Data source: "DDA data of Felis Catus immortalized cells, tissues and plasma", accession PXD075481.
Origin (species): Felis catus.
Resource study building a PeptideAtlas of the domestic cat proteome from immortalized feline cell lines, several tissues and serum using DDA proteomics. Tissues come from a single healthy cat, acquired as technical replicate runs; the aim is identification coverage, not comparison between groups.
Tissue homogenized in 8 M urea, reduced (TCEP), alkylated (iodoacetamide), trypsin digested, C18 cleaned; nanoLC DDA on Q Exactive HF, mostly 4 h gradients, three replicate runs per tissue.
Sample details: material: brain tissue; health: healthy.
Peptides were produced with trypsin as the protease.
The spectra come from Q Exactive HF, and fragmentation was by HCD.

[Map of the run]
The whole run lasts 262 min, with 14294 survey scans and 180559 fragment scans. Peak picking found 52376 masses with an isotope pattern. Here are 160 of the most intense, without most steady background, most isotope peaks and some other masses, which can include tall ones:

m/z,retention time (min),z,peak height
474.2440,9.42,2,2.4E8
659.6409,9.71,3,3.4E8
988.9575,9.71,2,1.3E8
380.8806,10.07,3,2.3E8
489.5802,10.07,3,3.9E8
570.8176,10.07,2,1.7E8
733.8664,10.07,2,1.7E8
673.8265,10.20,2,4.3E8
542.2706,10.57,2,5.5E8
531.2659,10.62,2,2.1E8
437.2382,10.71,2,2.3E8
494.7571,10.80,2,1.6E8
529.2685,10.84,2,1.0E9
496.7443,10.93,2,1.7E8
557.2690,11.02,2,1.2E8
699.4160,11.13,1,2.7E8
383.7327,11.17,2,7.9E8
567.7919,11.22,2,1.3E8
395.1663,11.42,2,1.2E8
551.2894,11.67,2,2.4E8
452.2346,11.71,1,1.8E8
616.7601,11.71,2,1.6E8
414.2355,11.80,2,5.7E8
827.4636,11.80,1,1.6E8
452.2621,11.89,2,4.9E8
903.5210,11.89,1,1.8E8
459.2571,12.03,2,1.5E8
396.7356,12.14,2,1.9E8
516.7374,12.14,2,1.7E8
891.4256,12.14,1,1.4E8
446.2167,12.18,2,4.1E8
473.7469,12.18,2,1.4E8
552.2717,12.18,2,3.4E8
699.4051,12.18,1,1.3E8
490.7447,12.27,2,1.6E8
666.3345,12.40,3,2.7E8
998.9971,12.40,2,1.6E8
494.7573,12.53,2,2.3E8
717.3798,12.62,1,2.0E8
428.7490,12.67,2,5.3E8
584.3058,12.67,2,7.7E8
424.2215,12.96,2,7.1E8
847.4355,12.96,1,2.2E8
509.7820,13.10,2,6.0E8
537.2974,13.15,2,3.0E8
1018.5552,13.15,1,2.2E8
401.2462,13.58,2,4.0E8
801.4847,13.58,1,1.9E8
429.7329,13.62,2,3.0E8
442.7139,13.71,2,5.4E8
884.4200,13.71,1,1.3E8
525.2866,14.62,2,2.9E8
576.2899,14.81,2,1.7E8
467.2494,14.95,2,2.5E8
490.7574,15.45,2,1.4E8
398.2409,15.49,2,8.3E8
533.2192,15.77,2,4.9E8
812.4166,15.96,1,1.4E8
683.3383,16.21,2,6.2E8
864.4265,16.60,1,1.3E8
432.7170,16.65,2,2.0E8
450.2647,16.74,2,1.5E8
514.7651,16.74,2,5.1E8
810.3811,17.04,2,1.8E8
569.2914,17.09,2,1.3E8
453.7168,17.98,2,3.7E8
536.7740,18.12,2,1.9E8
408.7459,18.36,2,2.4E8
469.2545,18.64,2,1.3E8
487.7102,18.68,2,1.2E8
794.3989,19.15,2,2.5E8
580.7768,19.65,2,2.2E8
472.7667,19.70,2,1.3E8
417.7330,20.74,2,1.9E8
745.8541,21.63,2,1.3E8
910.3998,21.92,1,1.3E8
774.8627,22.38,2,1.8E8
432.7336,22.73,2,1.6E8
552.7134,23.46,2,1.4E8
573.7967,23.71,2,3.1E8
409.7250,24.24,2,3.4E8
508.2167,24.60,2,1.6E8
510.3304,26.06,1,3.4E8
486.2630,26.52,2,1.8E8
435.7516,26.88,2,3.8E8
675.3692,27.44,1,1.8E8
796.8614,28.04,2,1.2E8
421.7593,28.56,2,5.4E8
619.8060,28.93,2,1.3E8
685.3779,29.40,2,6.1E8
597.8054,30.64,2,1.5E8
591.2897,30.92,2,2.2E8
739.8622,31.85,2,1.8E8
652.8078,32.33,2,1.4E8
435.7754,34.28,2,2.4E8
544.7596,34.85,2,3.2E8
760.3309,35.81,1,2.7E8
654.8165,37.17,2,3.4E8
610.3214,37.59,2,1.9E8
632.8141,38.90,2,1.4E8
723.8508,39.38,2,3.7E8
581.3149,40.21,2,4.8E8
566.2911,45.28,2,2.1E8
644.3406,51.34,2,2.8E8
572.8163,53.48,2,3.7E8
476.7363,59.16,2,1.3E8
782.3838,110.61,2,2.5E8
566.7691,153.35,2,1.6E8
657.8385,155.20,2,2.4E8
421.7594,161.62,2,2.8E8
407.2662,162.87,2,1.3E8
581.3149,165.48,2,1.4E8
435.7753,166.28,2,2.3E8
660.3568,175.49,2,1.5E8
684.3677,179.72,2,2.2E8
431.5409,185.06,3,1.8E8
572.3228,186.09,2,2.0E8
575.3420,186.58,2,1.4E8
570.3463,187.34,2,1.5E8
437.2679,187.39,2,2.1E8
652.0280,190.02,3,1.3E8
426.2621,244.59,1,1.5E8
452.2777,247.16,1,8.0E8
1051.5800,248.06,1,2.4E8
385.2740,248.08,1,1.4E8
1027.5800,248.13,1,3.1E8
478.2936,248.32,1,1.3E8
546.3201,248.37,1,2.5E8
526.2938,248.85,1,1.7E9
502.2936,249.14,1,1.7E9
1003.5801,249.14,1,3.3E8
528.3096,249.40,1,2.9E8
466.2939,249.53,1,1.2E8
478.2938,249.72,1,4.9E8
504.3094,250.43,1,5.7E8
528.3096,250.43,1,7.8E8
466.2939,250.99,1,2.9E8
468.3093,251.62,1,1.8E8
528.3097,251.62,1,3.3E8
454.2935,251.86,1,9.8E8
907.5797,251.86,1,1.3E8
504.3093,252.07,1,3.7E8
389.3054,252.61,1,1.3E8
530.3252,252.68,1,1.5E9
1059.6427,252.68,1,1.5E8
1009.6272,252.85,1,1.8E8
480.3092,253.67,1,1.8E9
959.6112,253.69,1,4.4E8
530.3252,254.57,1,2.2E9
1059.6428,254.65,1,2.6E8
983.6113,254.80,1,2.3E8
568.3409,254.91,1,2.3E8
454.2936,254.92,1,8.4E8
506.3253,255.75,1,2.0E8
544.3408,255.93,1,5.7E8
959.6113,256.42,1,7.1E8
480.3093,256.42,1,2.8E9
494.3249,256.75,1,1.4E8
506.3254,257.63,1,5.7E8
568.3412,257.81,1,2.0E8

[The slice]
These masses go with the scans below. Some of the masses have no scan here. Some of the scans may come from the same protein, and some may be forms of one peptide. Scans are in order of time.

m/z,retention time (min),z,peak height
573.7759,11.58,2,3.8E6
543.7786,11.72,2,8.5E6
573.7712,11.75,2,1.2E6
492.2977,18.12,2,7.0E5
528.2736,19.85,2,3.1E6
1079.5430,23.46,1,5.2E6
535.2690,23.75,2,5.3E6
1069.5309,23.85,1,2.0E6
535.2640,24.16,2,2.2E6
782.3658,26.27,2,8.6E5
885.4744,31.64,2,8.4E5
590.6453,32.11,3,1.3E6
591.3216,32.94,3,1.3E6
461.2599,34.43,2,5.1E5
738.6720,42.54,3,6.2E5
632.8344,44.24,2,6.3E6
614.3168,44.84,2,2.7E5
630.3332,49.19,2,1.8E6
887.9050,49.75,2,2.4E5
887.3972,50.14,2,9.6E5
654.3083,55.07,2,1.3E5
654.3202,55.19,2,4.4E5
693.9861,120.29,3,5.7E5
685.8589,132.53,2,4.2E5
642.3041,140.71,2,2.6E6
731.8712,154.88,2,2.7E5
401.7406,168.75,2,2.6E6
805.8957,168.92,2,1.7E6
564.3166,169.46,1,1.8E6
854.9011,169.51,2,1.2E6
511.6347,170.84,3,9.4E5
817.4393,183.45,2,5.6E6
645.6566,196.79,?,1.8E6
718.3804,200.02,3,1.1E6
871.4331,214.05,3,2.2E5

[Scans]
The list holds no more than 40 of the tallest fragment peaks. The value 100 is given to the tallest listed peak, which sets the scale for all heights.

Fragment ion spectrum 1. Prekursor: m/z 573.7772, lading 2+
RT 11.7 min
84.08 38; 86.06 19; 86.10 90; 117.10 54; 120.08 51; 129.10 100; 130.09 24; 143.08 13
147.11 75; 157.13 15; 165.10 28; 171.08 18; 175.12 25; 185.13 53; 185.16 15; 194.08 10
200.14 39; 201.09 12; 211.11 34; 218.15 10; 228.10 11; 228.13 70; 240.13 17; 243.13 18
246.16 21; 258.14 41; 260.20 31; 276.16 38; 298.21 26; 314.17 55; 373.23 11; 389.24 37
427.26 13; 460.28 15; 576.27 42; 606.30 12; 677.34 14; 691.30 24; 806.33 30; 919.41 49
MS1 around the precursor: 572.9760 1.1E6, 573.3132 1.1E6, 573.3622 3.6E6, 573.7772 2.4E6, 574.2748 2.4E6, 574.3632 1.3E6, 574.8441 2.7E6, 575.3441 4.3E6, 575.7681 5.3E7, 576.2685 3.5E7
Top candidate: VQIDDGSGEAR - 0.99
Protein: Complement C3 (C3, A0ABI8ASK7)
Fragment ions: [(86.10, "imm(L/I)"), (175.12, "y1"), (200.14, "a2"), (211.11, "b2-NH3"), (228.13, "b2"), (246.16, "y2"), (576.27, "y6"), (691.30, "y7"), (806.33, "y8"), (919.41, "y9")]

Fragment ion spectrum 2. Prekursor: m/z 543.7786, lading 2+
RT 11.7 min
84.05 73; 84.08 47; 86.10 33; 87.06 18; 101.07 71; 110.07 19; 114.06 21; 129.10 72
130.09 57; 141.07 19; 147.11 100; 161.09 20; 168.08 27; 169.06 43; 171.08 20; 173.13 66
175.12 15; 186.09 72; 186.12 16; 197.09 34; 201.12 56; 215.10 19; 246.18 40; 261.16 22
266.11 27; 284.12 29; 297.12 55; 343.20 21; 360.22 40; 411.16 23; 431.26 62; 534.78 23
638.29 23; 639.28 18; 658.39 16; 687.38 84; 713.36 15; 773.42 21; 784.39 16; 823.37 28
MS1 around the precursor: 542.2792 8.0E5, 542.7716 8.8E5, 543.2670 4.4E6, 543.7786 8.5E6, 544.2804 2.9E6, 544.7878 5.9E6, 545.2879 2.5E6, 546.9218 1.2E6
Top candidate: QGQDNLANVK - 0.99
Protein: Endoplasmic reticulum resident protein 29 (ERP29, A0ABI8AEB0)
Fragment ions: [(84.05, "imm(Q-NH3)"), (84.08, "imm(K-NH3)"), (86.10, "imm(L/I)"), (87.06, "imm(N)"), (101.07, "a1"), (129.10, "y1-H2O"), (130.09, "y1-NH3"), (147.11, "y1"), (168.08, "b2-H2O"), (169.06, "b2-NH3"), (186.09, "b2"), (246.18, "y2"), (297.12, "b3-NH3"), (343.20, "y3-NH3"), (360.22, "y3"), (411.16, "b4-H2O"), (431.26, "y4"), (534.78, "p-H2O^2"), (638.29, "b6-H2O"), (639.28, "b6-NH3"), (658.39, "y6"), (773.42, "y7"), (823.37, "b8-H2O")]

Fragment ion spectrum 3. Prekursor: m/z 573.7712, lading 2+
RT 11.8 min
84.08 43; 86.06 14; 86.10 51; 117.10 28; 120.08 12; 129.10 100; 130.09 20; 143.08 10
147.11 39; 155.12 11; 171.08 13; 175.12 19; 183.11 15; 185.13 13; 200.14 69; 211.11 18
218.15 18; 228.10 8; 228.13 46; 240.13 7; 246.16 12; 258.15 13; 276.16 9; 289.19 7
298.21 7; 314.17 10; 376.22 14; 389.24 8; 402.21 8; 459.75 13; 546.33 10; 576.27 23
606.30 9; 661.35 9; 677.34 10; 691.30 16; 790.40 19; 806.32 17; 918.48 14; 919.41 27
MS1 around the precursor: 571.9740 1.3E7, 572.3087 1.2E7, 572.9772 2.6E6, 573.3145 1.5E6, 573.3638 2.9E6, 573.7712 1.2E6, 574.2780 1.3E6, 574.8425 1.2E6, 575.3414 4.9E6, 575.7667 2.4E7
The same precursor as scan 1 and at about the same time. The peaks in common include that scan's b2, y1, y2, y6, y7, y8 and y9.
Top candidate: VQIDDGSGEAR - 0.99
Protein: Complement C3 (C3, A0ABI8ASK7)
Fragment ions: [(86.10, "imm(L/I)"), (175.12, "y1"), (200.14, "a2"), (211.11, "b2-NH3"), (228.13, "b2"), (246.16, "y2"), (576.27, "y6"), (691.30, "y7"), (806.32, "y8"), (919.41, "y9")]

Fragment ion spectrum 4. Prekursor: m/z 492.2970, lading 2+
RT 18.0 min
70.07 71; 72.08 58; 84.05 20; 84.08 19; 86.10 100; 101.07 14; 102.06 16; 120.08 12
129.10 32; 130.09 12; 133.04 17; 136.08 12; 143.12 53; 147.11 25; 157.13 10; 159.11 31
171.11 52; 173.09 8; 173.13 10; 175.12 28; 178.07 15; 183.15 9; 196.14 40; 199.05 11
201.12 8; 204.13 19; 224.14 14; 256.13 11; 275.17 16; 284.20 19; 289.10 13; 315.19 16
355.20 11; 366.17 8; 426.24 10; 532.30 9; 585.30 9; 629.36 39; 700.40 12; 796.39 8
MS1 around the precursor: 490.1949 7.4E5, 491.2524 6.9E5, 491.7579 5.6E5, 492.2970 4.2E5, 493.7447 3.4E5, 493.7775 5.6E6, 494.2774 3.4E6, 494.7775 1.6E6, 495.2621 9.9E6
Top candidate: AVIAPSAVAGK - 0.99
Protein: NADH dehydrogenase [ubiquinone] 1 beta subcomplex subunit 11, mitochondrial (NDUFB11, A0ABI7W8B5)
Fragment ions: [(70.07, "imm(P)"), (72.08, "imm(V)"), (84.08, "imm(K-NH3)"), (86.10, "imm(L/I)"), (129.10, "y1-H2O"), (130.09, "y1-NH3"), (143.12, "a2"), (147.11, "y1"), (171.11, "b2"), (204.13, "y2"), (256.13, "internal APS"), (275.17, "y3"), (284.20, "b3"), (315.19, "y7^2"), (355.20, "internal PSAV"), (426.24, "internal PSAVA"), (532.30, "y6"), (629.36, "y7"), (700.40, "y8")]

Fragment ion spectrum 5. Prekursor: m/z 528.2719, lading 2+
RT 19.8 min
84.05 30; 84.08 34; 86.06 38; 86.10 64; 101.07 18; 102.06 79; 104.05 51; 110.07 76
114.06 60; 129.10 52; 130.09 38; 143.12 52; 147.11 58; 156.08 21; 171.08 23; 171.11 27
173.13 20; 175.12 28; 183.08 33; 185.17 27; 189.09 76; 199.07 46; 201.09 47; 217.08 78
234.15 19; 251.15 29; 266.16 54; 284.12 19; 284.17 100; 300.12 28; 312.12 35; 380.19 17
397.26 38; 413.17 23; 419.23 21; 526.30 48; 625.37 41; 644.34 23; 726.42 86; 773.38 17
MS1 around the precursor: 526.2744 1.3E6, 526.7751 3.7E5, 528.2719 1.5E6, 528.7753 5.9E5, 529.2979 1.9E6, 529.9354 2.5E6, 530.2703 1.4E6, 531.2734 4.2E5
Top candidate: (ac)-ASETVELHK - 0.99
Protein: SAP domain-containing protein (SARNP, A0ABI7ZEJ0)
Fragment ions: [(84.05, "imm(E-H2O)"), (84.08, "imm(K-NH3)"), (86.06, "a1"), (86.10, "imm(L/I)"), (102.06, "imm(E)"), (110.07, "imm(H)"), (114.06, "b1"), (129.10, "y1-H2O"), (130.09, "y1-NH3"), (147.11, "y1"), (183.08, "b2-H2O"), (189.09, "internal SE-CO"), (199.07, "internal SE-H2O"), (201.09, "b2"), (217.08, "internal SE"), (251.15, "internal LH"), (266.16, "y2-H2O"), (284.17, "y2"), (312.12, "b3-H2O"), (380.19, "internal ELH"), (397.26, "y3"), (413.17, "b4-H2O"), (419.23, "y7-H2O^2"), (526.30, "y4"), (625.37, "y5"), (726.42, "y6")]

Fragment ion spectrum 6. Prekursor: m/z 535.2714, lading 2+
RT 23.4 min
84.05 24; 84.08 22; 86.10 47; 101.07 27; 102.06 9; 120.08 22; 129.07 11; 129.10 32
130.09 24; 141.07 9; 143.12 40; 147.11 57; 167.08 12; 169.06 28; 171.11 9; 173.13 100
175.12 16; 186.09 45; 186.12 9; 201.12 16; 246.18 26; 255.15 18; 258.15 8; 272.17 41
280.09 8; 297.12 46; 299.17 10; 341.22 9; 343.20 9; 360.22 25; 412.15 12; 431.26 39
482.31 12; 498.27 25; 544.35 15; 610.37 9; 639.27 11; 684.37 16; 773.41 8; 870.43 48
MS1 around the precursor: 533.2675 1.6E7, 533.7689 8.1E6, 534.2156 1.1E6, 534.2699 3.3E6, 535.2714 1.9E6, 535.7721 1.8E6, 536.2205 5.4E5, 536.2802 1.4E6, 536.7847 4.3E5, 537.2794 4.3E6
Against scan 2, the neutral mass is about 17.01 Da lighter. The peaks in common include that scan's y1, y2, y3, y4 and y7.
Top candidate: (pyro)-QGQDNLANVK - 0.99
Protein: Endoplasmic reticulum resident protein 29 (ERP29, A0ABI8AEB0)
Fragment ions: [(84.05, "a1"), (84.08, "imm(K-NH3)"), (86.10, "imm(L/I)"), (101.07, "imm(Q)"), (129.10, "y1-H2O"), (130.09, "y1-NH3"), (141.07, "a2"), (147.11, "y1"), (169.06, "b2"), (186.09, "internal GQ"), (246.18, "y2"), (280.09, "b3-NH3"), (297.12, "b3"), (299.17, "internal NLA"), (343.20, "y3-NH3"), (360.22, "y3"), (412.15, "b4"), (431.26, "y4"), (544.35, "y5"), (639.27, "b6"), (773.41, "y7")]
Probably co-isolated: SIGESVPEPR (2+), giving y1 175.12, b2 201.12, b3 258.15, y2 272.17, y4 498.27, y6 684.37, y8 870.43

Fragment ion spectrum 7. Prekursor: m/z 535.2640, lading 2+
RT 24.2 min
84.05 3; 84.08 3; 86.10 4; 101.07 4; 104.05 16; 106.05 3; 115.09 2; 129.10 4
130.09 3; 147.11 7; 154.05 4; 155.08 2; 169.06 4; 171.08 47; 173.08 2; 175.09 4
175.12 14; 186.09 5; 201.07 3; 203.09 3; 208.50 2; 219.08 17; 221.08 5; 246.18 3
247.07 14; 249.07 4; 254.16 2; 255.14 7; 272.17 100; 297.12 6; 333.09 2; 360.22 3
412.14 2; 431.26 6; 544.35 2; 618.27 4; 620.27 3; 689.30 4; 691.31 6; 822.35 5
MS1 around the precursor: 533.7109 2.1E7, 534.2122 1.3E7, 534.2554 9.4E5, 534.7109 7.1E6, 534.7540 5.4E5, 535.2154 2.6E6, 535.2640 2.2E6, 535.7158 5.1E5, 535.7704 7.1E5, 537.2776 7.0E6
Same precursor as scan 6. The peaks in common include scan 6's b2, b3, b4, y1, y2, y3, y4 and y5.
Top candidate: (pyro)-QGQDNLANVK - 0.90
Protein: Endoplasmic reticulum resident protein 29 (ERP29, A0ABI8AEB0)
Fragment ions: [(84.05, "a1"), (84.08, "imm(K-NH3)"), (86.10, "imm(L/I)"), (101.07, "imm(Q)"), (129.10, "y1-H2O"), (130.09, "y1-NH3"), (147.11, "y1"), (169.06, "b2"), (246.18, "y2"), (297.12, "b3"), (360.22, "y3"), (412.14, "b4"), (431.26, "y4"), (544.35, "y5")]

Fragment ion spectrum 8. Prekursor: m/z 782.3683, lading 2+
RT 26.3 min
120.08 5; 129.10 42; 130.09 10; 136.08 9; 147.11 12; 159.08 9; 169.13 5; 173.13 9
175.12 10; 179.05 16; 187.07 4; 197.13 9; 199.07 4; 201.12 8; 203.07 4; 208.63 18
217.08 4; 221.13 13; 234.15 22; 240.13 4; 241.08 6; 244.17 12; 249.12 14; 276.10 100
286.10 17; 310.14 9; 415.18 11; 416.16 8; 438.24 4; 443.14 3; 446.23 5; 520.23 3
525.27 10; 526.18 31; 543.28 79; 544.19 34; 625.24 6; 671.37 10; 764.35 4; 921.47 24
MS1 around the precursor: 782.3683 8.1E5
Top candidate: (pyro)-QESDTVSYKPPDSK - 0.99
Protein: SMP-LTD domain-containing protein (TEX2, A0ABI7ZTL7)
Fragment ions: [(129.10, "y1-H2O"), (130.09, "y1-NH3"), (136.08, "imm(Y)"), (147.11, "y1"), (173.13, "internal TV-CO"), (199.07, "internal ES-H2O"), (201.12, "internal TV"), (203.07, "internal SD"), (217.08, "internal ES"), (234.15, "y2"), (241.08, "b2"), (310.14, "internal PPD"), (438.24, "internal KPPD"), (443.14, "b4"), (446.23, "y4"), (525.27, "y5-H2O"), (526.18, "b5-H2O"), (543.28, "y5"), (544.19, "b5"), (625.24, "b6-H2O"), (671.37, "y6"), (921.47, "y8")]

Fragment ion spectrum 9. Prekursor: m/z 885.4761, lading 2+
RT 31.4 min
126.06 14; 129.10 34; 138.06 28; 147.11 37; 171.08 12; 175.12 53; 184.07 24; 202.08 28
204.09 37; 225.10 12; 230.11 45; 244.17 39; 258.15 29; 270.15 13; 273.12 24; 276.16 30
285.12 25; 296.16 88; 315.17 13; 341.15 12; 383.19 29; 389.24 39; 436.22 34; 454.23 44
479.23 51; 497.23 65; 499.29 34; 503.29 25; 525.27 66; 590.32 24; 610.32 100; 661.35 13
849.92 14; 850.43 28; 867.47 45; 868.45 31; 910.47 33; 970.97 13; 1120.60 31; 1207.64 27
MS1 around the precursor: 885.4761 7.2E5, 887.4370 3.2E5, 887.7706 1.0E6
Top candidate: TQPVHSPLPQGEPSAPK - 0.90
Protein: Neural cell adhesion molecule 1 (NCAM1, A0ABI7ZLN6)
Fragment ions: [(129.10, "y1-H2O"), (147.11, "y1"), (230.11, "b2"), (244.17, "y2"), (499.29, "y5"), (610.32, "y6-H2O"), (910.47, "y9"), (1120.60, "y11"), (1207.64, "y12")]

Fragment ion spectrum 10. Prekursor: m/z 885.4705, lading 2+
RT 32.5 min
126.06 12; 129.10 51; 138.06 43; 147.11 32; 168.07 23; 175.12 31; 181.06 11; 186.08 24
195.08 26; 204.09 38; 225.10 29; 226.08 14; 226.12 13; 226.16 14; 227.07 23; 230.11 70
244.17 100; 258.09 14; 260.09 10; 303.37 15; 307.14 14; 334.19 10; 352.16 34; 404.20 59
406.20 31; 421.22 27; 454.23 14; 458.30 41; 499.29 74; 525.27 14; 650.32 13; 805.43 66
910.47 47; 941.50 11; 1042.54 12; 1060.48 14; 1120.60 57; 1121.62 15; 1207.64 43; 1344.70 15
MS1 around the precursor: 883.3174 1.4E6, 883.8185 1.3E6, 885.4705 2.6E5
Same precursor as scan 9. Recurring here: that scan's b2, y1, y2, y5, y9, y11 and y12.
Top candidate: TQPVHSPLPQGEPSAPK - 0.99
Protein: Neural cell adhesion molecule 1 (NCAM1, A0ABI7ZLN6)
Fragment ions: [(129.10, "y1-H2O"), (147.11, "y1"), (226.16, "y2-H2O"), (230.11, "b2"), (244.17, "y2"), (334.19, "internal PVH"), (421.22, "internal PVHS"), (499.29, "y5"), (650.32, "b6"), (910.47, "y9"), (1120.60, "y11"), (1207.64, "y12"), (1344.70, "y13")]

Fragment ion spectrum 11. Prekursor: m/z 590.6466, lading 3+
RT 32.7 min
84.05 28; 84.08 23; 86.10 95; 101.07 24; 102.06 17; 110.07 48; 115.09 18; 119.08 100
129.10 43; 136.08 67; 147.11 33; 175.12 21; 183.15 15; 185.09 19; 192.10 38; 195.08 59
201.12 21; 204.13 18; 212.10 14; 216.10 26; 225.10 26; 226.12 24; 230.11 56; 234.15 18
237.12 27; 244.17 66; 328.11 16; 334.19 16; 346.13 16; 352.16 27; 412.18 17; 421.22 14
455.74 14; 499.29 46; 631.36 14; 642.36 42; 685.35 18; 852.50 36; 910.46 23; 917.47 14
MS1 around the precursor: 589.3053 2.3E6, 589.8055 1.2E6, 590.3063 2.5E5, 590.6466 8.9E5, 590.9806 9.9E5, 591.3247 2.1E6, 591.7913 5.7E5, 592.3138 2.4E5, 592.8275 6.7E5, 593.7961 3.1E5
Same neutral mass as scan 10, in a different charge state and at about the same time. Recurring here: that scan's b2, y1, y2, y5 and y9.
Top candidate: TQPVHSPLPQGEPSAPK - 0.90
Protein: Neural cell adhesion molecule 1 (NCAM1, A0ABI7ZLN6)
Fragment ions: [(84.05, "imm(E-H2O)"), (84.08, "imm(K-NH3)"), (86.10, "imm(L/I)"), (101.07, "imm(Q)"), (102.06, "imm(E)"), (110.07, "imm(H)"), (129.10, "y1-H2O"), (147.11, "y1"), (212.10, "b2-H2O"), (230.11, "b2"), (244.17, "y2"), (334.19, "internal PVH"), (412.18, "internal PQGE"), (421.22, "internal PVHS"), (455.74, "y9^2"), (499.29, "y5"), (631.36, "internal PVHSPL"), (685.35, "y7"), (910.46, "y9")]

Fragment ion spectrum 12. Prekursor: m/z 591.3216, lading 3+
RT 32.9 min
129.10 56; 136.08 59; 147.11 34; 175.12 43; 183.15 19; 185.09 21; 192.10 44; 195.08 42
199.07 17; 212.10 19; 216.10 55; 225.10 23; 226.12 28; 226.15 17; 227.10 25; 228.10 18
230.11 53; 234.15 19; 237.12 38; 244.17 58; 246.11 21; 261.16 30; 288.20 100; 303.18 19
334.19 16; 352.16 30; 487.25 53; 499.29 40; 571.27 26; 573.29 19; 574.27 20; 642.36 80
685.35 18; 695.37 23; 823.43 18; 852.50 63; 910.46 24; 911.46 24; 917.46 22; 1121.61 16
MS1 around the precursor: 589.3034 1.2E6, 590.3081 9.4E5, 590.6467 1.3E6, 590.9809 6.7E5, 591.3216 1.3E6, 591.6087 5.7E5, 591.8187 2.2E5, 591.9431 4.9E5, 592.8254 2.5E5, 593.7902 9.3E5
Top candidate: TQPVHSPLPQGEPSAPK as its M+2 isotope - 0.90
Protein: Neural cell adhesion molecule 1 (NCAM1, A0ABI7ZLN6)
Fragment ions: [(129.10, "y1-H2O"), (147.11, "y1"), (212.10, "b2-H2O"), (226.15, "y2-H2O"), (230.11, "b2"), (244.17, "y2"), (499.29, "y5"), (685.35, "y7"), (910.46, "y9"), (911.46, "y9 M+1")]

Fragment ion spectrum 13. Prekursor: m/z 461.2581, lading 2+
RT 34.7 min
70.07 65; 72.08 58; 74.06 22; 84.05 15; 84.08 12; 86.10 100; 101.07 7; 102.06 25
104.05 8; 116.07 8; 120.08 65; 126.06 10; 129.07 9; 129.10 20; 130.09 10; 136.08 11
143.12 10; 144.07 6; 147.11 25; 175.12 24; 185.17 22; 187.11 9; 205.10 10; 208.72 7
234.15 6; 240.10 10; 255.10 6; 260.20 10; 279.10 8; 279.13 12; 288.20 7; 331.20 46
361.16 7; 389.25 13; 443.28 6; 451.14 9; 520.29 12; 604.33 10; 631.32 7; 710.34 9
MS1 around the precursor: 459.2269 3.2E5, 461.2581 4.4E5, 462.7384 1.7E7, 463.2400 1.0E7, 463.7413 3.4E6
Top candidate: FGISSVPSK - 0.99
Protein: SAP domain-containing protein (SARNP, A0ABI7ZEJ0)
Fragment ions: [(70.07, "imm(P)"), (72.08, "imm(V)"), (84.08, "imm(K-NH3)"), (86.10, "imm(L/I)"), (120.08, "imm(F)"), (129.10, "y1-H2O"), (130.09, "y1-NH3"), (147.11, "y1"), (187.11, "internal SV"), (205.10, "b2"), (234.15, "y2"), (331.20, "y3"), (604.33, "y6")]

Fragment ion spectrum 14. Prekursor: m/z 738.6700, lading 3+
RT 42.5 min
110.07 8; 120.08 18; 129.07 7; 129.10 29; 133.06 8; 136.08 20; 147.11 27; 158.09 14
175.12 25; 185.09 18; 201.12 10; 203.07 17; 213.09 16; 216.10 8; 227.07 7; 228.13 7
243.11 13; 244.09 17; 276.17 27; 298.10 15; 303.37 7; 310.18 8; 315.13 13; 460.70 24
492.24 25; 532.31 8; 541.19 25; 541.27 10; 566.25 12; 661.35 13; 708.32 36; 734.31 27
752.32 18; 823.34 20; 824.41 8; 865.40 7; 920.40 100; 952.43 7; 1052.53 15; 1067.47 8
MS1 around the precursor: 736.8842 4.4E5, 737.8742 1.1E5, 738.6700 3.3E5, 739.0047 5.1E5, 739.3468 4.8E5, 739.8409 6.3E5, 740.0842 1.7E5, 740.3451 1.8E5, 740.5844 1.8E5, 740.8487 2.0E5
Top candidate: EEVHAADLSDQVPDTDSETR - 0.99
Protein: Complement C3 (C3, A0ABI8ASK7)
Fragment ions: [(110.07, "imm(H)"), (158.09, "y1-NH3"), (175.12, "y1"), (185.09, "internal PD-CO"), (201.12, "internal LS"), (203.07, "internal SD"), (213.09, "internal PD"), (216.10, "internal DQ-CO"), (228.13, "internal QV"), (244.09, "internal DQ"), (276.17, "y2"), (460.70, "y8^2"), (492.24, "y4"), (566.25, "b5"), (708.32, "y6"), (734.31, "b7-H2O"), (752.32, "b7"), (823.34, "y7"), (865.40, "b8"), (920.40, "y8"), (952.43, "b9"), (1067.47, "b10")]

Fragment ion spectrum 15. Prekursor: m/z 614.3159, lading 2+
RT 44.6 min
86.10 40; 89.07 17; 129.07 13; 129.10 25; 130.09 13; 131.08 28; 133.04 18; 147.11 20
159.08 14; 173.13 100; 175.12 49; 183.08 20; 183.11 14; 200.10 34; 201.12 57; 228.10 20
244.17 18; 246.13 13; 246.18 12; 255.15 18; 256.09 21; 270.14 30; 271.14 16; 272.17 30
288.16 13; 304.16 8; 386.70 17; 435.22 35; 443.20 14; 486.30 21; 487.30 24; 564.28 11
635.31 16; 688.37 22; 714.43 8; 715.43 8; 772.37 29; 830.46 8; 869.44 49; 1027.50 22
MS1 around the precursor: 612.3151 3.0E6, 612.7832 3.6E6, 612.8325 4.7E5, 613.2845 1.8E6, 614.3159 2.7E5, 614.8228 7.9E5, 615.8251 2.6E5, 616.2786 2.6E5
Top candidate: SLSAPPELEER - 0.95
Protein: Rap-GAP domain-containing protein (TSC2, A0ABI7W984)
Fragment ions: [(86.10, "imm(L/I)"), (131.08, "internal SA-CO"), (159.08, "internal SA"), (173.13, "a2"), (175.12, "y1"), (183.11, "b2-H2O"), (201.12, "b2"), (270.14, "b3-H2O"), (288.16, "b3"), (304.16, "y2"), (386.70, "y6^2"), (435.22, "y7^2"), (869.44, "y7"), (1027.50, "y9")]

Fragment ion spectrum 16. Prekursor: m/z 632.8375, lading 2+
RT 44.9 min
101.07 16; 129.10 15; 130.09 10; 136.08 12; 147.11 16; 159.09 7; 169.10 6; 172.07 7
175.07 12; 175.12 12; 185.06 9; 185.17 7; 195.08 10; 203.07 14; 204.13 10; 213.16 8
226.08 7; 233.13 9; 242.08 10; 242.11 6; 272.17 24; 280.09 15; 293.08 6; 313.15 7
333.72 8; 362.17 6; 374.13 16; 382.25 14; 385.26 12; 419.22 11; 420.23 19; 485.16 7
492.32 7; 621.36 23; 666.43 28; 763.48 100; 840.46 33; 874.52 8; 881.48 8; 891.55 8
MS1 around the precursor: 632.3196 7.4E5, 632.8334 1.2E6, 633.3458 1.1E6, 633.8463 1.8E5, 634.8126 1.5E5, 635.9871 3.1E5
Top candidate: DSGNQPPALLPR - 0.99
Protein: DSBA-like thioredoxin domain-containing protein (GSTK1, A0ABI7Y9V5)
Fragment ions: [(101.07, "imm(Q)"), (169.10, "internal PA"), (172.07, "internal GN"), (175.07, "a2"), (175.12, "y1"), (185.06, "b2-H2O"), (203.07, "b2"), (242.08, "b3-H2O"), (272.17, "y2"), (333.72, "y6^2"), (374.13, "b4"), (382.25, "y7^2"), (385.26, "y3"), (485.16, "b5-NH3"), (492.32, "internal PPALL"), (666.43, "y6"), (763.48, "y7"), (874.52, "y8-NH3"), (891.55, "y8")]

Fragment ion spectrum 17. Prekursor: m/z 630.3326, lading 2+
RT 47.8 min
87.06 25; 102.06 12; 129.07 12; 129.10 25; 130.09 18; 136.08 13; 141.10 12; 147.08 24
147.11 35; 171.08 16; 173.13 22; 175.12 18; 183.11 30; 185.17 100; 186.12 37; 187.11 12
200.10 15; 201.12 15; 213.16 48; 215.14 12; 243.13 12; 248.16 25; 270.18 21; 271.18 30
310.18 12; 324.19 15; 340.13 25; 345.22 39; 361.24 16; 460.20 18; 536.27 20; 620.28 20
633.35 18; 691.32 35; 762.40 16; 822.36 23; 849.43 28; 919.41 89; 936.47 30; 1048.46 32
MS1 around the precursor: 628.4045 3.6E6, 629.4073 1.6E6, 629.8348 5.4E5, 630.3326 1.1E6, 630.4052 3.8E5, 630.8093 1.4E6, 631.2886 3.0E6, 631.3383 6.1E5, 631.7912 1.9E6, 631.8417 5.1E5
Top candidate: (pyro)-QVLSSENSALTK - 0.99
Protein: Complement C3 (C3, A0ABI8ASK7)
Fragment ions: [(87.06, "imm(N)"), (102.06, "imm(E)"), (129.10, "y1-H2O"), (130.09, "y1-NH3"), (147.11, "y1"), (183.11, "a2"), (248.16, "y2"), (324.19, "b3"), (361.24, "y3"), (633.35, "y6"), (762.40, "y7"), (849.43, "y8"), (936.47, "y9")]
Probably co-isolated: VIEPMAC(cam)DGLR (2+), giving y1 175.12, b2 213.16, y3 345.22, y5 620.28, y6 691.32, y7 822.36, y8 919.41, y9 1048.46

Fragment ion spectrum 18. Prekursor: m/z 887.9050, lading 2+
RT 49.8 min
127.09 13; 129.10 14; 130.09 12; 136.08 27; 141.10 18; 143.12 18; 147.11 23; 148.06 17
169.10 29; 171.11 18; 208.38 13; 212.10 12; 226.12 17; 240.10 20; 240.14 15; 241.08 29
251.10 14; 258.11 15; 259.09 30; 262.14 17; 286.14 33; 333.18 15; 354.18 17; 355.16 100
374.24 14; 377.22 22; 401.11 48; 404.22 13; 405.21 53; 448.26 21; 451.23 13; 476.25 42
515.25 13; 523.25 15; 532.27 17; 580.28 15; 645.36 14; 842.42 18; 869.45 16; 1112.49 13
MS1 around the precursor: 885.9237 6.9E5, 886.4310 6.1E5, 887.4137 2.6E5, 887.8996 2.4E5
Top candidate: VADYC(cam)ENNYIQAADK as its M+1 isotope - 0.90
Protein: Abl interactor 1 (ABI1, A0ABI7YS12)
Fragment ions: [(129.10, "y1-H2O"), (130.09, "y1-NH3"), (136.08, "imm(Y)"), (143.12, "a2"), (147.11, "y1"), (171.11, "b2"), (258.11, "internal AAD"), (262.14, "y2"), (286.14, "b3"), (333.18, "y3"), (404.22, "y4"), (405.21, "internal YIQ"), (476.25, "internal YIQA"), (515.25, "y5-NH3"), (532.27, "y5"), (645.36, "y6")]

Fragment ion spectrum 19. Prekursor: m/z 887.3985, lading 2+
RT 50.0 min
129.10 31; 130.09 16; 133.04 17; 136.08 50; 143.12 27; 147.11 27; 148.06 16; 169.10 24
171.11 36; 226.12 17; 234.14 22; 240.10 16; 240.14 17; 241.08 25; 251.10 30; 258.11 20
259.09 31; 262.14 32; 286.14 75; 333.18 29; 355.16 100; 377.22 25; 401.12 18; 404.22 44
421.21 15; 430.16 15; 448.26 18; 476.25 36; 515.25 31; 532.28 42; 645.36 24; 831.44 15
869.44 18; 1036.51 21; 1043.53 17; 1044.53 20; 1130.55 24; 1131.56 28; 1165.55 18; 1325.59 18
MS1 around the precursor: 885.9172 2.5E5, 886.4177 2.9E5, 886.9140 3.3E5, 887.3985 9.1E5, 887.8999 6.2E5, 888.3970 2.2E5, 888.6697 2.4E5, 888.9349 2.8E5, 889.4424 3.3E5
Top candidate: VADYC(cam)ENNYIQAADK - 0.99
Protein: Abl interactor 1 (ABI1, A0ABI7YS12)
Fragment ions: [(129.10, "y1-H2O"), (130.09, "y1-NH3"), (133.04, "imm(C(cam))"), (136.08, "imm(Y)"), (143.12, "a2"), (147.11, "y1"), (171.11, "b2"), (258.11, "internal AAD"), (262.14, "y2"), (286.14, "b3"), (333.18, "y3"), (404.22, "y4"), (476.25, "internal YIQA"), (515.25, "y5-NH3"), (532.28, "y5"), (645.36, "y6"), (1036.51, "y9"), (1165.55, "y10"), (1325.59, "y11")]

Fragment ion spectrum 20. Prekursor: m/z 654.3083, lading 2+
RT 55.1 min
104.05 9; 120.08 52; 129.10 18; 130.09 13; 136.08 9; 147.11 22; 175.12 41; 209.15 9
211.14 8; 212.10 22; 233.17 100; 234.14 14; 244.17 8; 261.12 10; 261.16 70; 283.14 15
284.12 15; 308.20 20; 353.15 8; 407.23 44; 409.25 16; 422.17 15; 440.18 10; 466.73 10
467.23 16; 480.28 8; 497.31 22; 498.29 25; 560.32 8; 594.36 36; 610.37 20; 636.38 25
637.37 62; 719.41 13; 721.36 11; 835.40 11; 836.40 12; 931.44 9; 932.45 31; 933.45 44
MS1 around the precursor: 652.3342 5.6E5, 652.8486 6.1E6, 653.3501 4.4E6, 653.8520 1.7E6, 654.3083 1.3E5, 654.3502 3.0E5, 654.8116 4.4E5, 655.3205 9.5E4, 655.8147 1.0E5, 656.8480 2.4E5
Top candidate: (pyro)-QATSSMLAQPYK - 0.90
Protein: Complement C3 (C3, A0ABI8ASK7)
Fragment ions: [(104.05, "imm(M)"), (129.10, "y1-H2O"), (130.09, "y1-NH3"), (136.08, "imm(Y)"), (147.11, "y1"), (284.12, "b3"), (353.15, "b4-H2O"), (407.23, "y3"), (440.18, "b5-H2O"), (719.41, "y6")]

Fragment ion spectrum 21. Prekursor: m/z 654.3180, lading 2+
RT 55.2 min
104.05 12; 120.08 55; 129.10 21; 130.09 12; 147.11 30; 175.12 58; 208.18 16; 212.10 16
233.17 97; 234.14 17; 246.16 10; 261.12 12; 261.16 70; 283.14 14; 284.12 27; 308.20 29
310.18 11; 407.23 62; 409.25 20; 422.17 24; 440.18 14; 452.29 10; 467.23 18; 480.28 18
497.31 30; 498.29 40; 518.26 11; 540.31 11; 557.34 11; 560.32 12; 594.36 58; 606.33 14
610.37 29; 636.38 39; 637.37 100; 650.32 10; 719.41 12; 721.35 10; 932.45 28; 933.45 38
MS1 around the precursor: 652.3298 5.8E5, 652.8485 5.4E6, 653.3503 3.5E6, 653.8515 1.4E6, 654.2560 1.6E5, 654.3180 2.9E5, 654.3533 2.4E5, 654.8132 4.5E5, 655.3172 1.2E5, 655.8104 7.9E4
Same precursor as scan 20 and at about the same time. Recurring here: scan 20's b3, y1, y3 and y6.
Top candidate: (pyro)-QATSSMLAQPYK - 0.99
Protein: Complement C3 (C3, A0ABI8ASK7)
Fragment ions: [(104.05, "imm(M)"), (129.10, "y1-H2O"), (130.09, "y1-NH3"), (147.11, "y1"), (284.12, "b3"), (310.18, "y2"), (407.23, "y3"), (440.18, "b5-H2O"), (518.26, "y4-NH3"), (606.33, "y5"), (719.41, "y6")]

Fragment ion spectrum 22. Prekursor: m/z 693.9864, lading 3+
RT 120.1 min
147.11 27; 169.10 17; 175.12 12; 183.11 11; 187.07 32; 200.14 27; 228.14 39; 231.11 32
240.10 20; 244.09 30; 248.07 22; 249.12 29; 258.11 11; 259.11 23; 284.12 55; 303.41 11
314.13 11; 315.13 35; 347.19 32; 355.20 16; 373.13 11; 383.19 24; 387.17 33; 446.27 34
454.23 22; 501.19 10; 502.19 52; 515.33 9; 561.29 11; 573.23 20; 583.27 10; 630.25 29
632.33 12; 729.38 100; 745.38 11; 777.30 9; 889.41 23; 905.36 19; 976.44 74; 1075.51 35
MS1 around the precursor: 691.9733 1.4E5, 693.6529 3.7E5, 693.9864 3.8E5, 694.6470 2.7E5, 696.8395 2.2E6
Top candidate: none found

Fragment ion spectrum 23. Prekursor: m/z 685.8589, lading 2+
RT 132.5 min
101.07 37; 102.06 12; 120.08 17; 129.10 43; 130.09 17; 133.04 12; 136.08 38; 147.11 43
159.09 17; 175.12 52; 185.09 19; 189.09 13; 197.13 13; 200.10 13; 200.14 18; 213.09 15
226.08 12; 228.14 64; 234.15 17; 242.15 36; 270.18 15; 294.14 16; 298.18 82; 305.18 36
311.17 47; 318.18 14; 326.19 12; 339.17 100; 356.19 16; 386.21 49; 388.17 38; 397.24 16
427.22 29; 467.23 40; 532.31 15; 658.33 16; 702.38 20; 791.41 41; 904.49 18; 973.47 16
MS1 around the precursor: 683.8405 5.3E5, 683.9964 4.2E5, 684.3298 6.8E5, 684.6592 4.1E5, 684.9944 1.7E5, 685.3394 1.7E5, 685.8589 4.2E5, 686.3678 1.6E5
Top candidate: (pyro)-QNLQLC(cam)VQVASK - 0.50 or (pyro)-QNLQIC(cam)VQVASK - 0.50
Leucine and isoleucine cannot be told apart here.
Protein: Clathrin heavy chain (CLTC, A0ABI7Z5T9)
Fragment ions for the leading candidate: [(101.07, "imm(Q)"), (129.10, "y1-H2O"), (130.09, "y1-NH3"), (133.04, "imm(C(cam))"), (147.11, "y1"), (226.08, "b2"), (234.15, "y2"), (305.18, "y3"), (311.17, "a3"), (339.17, "b3"), (356.19, "internal NLQ"), (388.17, "internal C(cam)VQ"), (467.23, "b4"), (532.31, "y5"), (791.41, "y7"), (904.49, "y8")]

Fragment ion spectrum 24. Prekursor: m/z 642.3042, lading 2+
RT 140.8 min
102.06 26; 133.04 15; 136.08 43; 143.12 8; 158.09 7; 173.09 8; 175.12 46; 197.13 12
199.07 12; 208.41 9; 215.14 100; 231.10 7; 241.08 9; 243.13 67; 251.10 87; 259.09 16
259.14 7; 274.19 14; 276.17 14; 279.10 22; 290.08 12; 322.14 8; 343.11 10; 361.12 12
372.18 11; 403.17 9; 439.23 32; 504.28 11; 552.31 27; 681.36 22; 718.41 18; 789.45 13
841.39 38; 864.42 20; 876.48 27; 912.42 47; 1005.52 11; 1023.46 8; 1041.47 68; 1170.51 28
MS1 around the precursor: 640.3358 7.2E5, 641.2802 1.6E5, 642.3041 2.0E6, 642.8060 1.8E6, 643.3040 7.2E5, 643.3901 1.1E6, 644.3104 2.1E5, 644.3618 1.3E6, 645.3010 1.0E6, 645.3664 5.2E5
Top candidate: IEEAC(cam)EIYTR - 0.99
Protein: NSF attachment protein alpha (NAPA, A0ABI8AAY4)
Fragment ions: [(102.06, "imm(E)"), (133.04, "imm(C(cam))"), (136.08, "imm(Y)"), (158.09, "y1-NH3"), (175.12, "y1"), (215.14, "a2"), (231.10, "internal EE-CO"), (241.08, "internal EE-H2O"), (243.13, "b2"), (259.09, "internal EE"), (259.14, "y2-NH3"), (276.17, "y2"), (290.08, "internal C(cam)E"), (343.11, "internal EAC(cam)-H2O"), (361.12, "internal EAC(cam)"), (372.18, "b3"), (403.17, "internal C(cam)EI"), (439.23, "y3"), (552.31, "y4"), (681.36, "y5"), (841.39, "y6"), (912.42, "y7"), (1023.46, "y8-H2O"), (1041.47, "y8"), (1170.51, "y9")]

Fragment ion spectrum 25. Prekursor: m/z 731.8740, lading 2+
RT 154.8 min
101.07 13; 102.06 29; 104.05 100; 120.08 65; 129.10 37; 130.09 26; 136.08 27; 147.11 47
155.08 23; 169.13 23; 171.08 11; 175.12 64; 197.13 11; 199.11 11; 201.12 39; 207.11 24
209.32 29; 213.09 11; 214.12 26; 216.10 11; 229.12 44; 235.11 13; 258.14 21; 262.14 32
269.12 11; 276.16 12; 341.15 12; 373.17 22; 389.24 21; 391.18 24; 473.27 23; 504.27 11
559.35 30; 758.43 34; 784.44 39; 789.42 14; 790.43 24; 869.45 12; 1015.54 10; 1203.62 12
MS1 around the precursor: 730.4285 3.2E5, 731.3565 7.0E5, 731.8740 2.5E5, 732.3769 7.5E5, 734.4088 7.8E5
Top candidate: AGMSTEQAQGLLEK - 0.99
Protein: DSBA-like thioredoxin domain-containing protein (GSTK1, A0ABI7Y9V5)
Fragment ions: [(101.07, "a2"), (102.06, "imm(E)"), (104.05, "imm(M)"), (129.10, "y1-H2O"), (130.09, "y1-NH3"), (147.11, "y1"), (258.14, "y2-H2O"), (276.16, "y2"), (389.24, "y3"), (559.35, "y5"), (758.43, "y7"), (1015.54, "y9"), (1203.62, "y11")]

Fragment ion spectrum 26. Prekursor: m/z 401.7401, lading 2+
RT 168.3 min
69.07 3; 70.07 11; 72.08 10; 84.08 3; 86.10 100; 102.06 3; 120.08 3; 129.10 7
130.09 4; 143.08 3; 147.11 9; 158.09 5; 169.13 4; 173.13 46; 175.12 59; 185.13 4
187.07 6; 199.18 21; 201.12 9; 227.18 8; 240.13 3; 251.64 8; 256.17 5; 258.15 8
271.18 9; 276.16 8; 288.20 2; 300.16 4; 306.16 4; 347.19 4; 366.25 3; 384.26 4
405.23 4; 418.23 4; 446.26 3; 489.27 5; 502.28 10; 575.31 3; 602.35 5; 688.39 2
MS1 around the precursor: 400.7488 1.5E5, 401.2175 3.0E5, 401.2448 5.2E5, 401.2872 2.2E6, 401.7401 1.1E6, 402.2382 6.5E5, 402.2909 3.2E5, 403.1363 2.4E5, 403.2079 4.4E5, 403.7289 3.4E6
Top candidate: SILAAAEK - 0.99
Protein: DSBA-like thioredoxin domain-containing protein (GSTK1, A0ABI7Y9V5)
Fragment ions: [(84.08, "imm(K-NH3)"), (86.10, "imm(L/I)"), (102.06, "imm(E)"), (129.10, "y1-H2O"), (130.09, "y1-NH3"), (143.08, "internal AA"), (147.11, "y1"), (173.13, "a2"), (185.13, "internal LA"), (199.18, "internal IL-CO"), (201.12, "b2"), (227.18, "internal IL"), (256.17, "internal LAA"), (258.15, "y2-H2O"), (276.16, "y2"), (347.19, "y3"), (418.23, "y4"), (489.27, "y5"), (602.35, "y6")]

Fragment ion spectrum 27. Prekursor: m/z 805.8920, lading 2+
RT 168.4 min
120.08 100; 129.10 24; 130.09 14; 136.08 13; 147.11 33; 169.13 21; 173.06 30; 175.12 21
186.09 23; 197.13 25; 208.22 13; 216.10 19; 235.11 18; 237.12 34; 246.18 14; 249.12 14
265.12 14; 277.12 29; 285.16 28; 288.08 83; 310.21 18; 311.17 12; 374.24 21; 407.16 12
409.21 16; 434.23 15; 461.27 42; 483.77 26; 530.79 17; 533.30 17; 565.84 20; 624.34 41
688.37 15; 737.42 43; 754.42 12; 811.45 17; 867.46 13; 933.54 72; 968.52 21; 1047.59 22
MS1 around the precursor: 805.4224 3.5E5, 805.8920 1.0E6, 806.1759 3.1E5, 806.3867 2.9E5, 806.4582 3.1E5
Top candidate: DGDFENPVLYSGAVK - 0.99
Protein: Endoplasmic reticulum resident protein 29 (ERP29, A0ABI8AEB0)
Fragment ions: [(120.08, "imm(F)"), (129.10, "y1-H2O"), (130.09, "y1-NH3"), (136.08, "imm(Y)"), (147.11, "y1"), (169.13, "internal PV-CO"), (173.06, "b2"), (197.13, "internal PV"), (216.10, "internal SGA"), (246.18, "y2"), (249.12, "internal FE-CO"), (277.12, "internal FE"), (288.08, "b3"), (310.21, "internal PVL"), (311.17, "internal NPV"), (374.24, "y4"), (461.27, "y5"), (624.34, "y6"), (737.42, "y7"), (933.54, "y9"), (1047.59, "y10")]

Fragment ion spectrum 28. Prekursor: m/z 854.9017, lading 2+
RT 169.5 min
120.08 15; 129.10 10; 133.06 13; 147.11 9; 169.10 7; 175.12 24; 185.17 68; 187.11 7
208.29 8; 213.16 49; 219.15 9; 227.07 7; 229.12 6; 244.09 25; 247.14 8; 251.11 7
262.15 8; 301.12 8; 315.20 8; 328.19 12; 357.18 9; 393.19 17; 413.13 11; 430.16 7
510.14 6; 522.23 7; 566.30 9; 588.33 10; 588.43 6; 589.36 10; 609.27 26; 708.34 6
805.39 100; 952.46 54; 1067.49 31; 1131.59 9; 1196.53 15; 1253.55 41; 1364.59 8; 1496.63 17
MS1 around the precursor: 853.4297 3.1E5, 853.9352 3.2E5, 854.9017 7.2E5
Top candidate: VLDQGEDFPVSEMSR - 0.99
Protein: Endoplasmic reticulum resident protein 29 (ERP29, A0ABI8AEB0)
Fragment ions: [(120.08, "imm(F)"), (169.10, "internal VS-H2O"), (175.12, "y1"), (185.17, "a2"), (187.11, "internal VS"), (213.16, "b2"), (229.12, "internal LD"), (244.09, "internal DQ"), (262.15, "y2"), (301.12, "internal DQG"), (328.19, "b3"), (357.18, "internal LDQ"), (393.19, "y3"), (430.16, "internal DQGE"), (522.23, "y4"), (609.27, "y5"), (708.34, "y6"), (805.39, "y7"), (952.46, "y8"), (1067.49, "y9"), (1196.53, "y10"), (1253.55, "y11"), (1364.59, "y12-NH3"), (1496.63, "y13")]

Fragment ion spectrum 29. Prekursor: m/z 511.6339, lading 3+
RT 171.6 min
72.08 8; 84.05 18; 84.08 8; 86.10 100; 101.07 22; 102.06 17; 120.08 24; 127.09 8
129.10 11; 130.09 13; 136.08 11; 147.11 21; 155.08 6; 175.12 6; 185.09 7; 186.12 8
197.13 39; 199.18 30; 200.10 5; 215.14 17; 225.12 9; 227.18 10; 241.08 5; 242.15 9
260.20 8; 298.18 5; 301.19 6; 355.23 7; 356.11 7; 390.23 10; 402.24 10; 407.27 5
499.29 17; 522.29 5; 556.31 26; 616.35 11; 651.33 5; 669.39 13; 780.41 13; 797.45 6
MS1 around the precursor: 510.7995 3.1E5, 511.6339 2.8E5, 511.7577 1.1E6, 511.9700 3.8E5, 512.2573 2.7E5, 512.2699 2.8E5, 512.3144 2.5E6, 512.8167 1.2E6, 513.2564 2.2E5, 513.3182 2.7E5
Top candidate: (ac)-AALAQLPPLPPQFK - 0.90
Protein: Vesicle trafficking 1 (VTA1, A0ABI7WS36)
Fragment ions: [(84.05, "imm(Q-NH3)"), (84.08, "imm(K-NH3)"), (86.10, "imm(L/I)"), (101.07, "imm(Q)"), (120.08, "imm(F)"), (129.10, "y1-H2O"), (130.09, "y1-NH3"), (147.11, "y1"), (185.09, "b2"), (298.18, "b3"), (616.35, "y5")]
Probably co-isolated: ILQLGPPGTK (2+), giving b2 227.18, b3 355.23, y4 402.24, y5 499.29, y6 556.31, y7 669.39, y8 797.45

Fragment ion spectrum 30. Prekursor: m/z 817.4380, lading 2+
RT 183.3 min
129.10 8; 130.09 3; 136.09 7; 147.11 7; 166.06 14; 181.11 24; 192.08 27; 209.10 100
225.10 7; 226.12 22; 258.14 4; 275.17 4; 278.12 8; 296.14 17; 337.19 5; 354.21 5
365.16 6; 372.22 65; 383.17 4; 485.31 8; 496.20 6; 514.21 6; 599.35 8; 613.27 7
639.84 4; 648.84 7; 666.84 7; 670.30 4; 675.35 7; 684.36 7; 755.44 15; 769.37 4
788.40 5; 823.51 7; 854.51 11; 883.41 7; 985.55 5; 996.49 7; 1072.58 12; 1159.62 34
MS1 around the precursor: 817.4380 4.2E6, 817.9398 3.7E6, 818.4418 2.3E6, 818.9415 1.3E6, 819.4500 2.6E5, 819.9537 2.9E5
Top candidate: unknown

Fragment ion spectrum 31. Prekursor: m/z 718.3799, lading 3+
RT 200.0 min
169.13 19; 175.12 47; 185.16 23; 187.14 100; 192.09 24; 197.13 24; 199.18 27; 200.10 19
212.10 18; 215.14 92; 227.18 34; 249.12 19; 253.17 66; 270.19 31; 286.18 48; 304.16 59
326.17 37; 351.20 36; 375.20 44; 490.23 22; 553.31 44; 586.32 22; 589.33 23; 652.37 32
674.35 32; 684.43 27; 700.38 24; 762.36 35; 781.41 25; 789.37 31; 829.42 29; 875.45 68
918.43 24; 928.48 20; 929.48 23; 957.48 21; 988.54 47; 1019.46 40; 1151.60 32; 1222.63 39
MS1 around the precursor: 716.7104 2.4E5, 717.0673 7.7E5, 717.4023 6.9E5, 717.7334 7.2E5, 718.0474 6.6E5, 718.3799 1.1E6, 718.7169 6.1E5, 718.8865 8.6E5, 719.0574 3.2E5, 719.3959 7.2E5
Top candidate: ILLQGTPVAQLTEDAIDAER - 0.90
Protein: Complement C3 (C3, A0ABI8ASK7)
Fragment ions: [(175.12, "y1"), (199.18, "a2"), (227.18, "b2"), (304.16, "y2"), (375.20, "y3"), (490.23, "y4"), (674.35, "y6"), (789.37, "y7"), (918.43, "y8"), (1019.46, "y9")]

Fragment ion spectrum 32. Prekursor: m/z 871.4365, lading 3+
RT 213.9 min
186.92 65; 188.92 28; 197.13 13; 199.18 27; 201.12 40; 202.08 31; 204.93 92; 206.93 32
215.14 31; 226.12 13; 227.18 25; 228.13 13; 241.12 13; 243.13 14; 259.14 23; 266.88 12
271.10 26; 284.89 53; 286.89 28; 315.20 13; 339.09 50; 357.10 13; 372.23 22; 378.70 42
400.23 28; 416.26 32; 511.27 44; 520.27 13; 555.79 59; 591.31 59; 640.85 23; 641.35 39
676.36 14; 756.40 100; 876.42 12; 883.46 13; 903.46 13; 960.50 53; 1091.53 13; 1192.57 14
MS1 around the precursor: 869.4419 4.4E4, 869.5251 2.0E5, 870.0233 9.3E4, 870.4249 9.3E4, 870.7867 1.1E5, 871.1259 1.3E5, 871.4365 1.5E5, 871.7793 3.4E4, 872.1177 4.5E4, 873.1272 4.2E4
Top candidate: NSSLAEFVQNLSQTMGFPQDQIR as its M+2 isotope - 0.75 or NSSLAEFVQN(deam)LSQTMGFPQDQIR as its M+1 isotope - 0.10 or other - 0.15
The 1 Da shift has two readings: isotope or deamidation.
Protein: Ubiquitin carboxyl-terminal hydrolase 7 (USP7, A0ABI7WNU8)
Fragment ions for the leading candidate: [(202.08, "b2"), (271.10, "b3-H2O"), (378.70, "y6^2"), (416.26, "y3"), (756.40, "y6"), (903.46, "y7"), (960.50, "y8"), (1091.53, "y9"), (1192.57, "y10")]

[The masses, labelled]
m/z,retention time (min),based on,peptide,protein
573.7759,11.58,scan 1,VQIDDGSGEAR,Complement C3 (A0ABI8ASK7)
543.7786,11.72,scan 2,QGQDNLANVK,ERP29
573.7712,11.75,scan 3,VQIDDGSGEAR,Complement C3 (A0ABI8ASK7)
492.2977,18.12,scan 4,AVIAPSAVAGK,NDUFB11
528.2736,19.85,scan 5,(ac)-ASETVELHK,SARNP
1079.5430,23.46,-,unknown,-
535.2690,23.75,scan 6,(pyro)-QGQDNLANVK,ERP29
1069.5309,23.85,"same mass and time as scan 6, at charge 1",(pyro)-QGQDNLANVK,ERP29
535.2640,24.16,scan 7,(pyro)-QGQDNLANVK,ERP29
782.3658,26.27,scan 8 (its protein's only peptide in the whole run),(pyro)-QESDTVSYKPPDSK,TEX2 (rests on one peptide)
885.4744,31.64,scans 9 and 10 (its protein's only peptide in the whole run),TQPVHSPLPQGEPSAPK,NCAM1 (rests on one peptide)
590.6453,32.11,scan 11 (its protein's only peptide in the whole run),TQPVHSPLPQGEPSAPK,NCAM1 (rests on one peptide)
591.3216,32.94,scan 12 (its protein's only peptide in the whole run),TQPVHSPLPQGEPSAPK as its M+2 isotope,NCAM1 (rests on one peptide)
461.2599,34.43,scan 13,FGISSVPSK,SARNP
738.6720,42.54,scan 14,EEVHAADLSDQVPDTDSETR,Complement C3 (A0ABI8ASK7)
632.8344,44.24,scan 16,DSGNQPPALLPR,GSTK1
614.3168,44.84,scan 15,SLSAPPELEER,TSC2
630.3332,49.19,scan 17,(pyro)-QVLSSENSALTK,Complement C3 (A0ABI8ASK7)
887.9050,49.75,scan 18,VADYC(cam)ENNYIQAADK as its M+1 isotope,ABI1
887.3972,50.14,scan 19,VADYC(cam)ENNYIQAADK,ABI1
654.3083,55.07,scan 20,(pyro)-QATSSMLAQPYK,Complement C3 (A0ABI8ASK7)
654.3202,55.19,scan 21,(pyro)-QATSSMLAQPYK,Complement C3 (A0ABI8ASK7)
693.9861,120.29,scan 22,unknown,-
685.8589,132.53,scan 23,(pyro)-QNLQLC(cam)VQVASK (I or L uncertain),CLTC
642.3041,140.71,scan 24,IEEAC(cam)EIYTR,NAPA
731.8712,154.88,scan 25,AGMSTEQAQGLLEK,GSTK1
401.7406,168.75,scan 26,SILAAAEK,GSTK1
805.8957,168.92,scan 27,DGDFENPVLYSGAVK,ERP29
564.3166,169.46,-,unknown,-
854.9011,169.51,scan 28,VLDQGEDFPVSEMSR,ERP29
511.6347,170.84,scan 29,(ac)-AALAQLPPLPPQFK,VTA1
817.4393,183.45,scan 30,unknown,-
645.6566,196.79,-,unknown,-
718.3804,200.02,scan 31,ILLQGTPVAQLTEDAIDAER,Complement C3 (A0ABI8ASK7)
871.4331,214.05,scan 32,NSSLAEFVQNLSQTMGFPQDQIR as its M+2 isotope (uncertain),USP7

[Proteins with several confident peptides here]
- Scans 1, 3, 14, 17, 20, 21 and 31: 5 peptides of Complement C3 (C3, A0ABI8ASK7). These scans cover residues 68-79, 291-301, 435-446 and 961-1000 of its 1741 residues.
- Scans 2, 6, 7, 27 and 28: 3 peptides of Endoplasmic reticulum resident protein 29 (ERP29, A0ABI8AEB0). These scans cover residues 123-137, 183-192 and 209-223 of its 261 residues.
- Scans 5 and 13: 2 peptides of SAP domain-containing protein (SARNP, A0ABI7ZEJ0). These scans cover residues 2-10 and 127-135 of its 202 residues.
- Scans 16, 25 and 26: 3 peptides of DSBA-like thioredoxin domain-containing protein (GSTK1, A0ABI7Y9V5). These scans cover residues 50-61 and 137-158 of its 437 residues.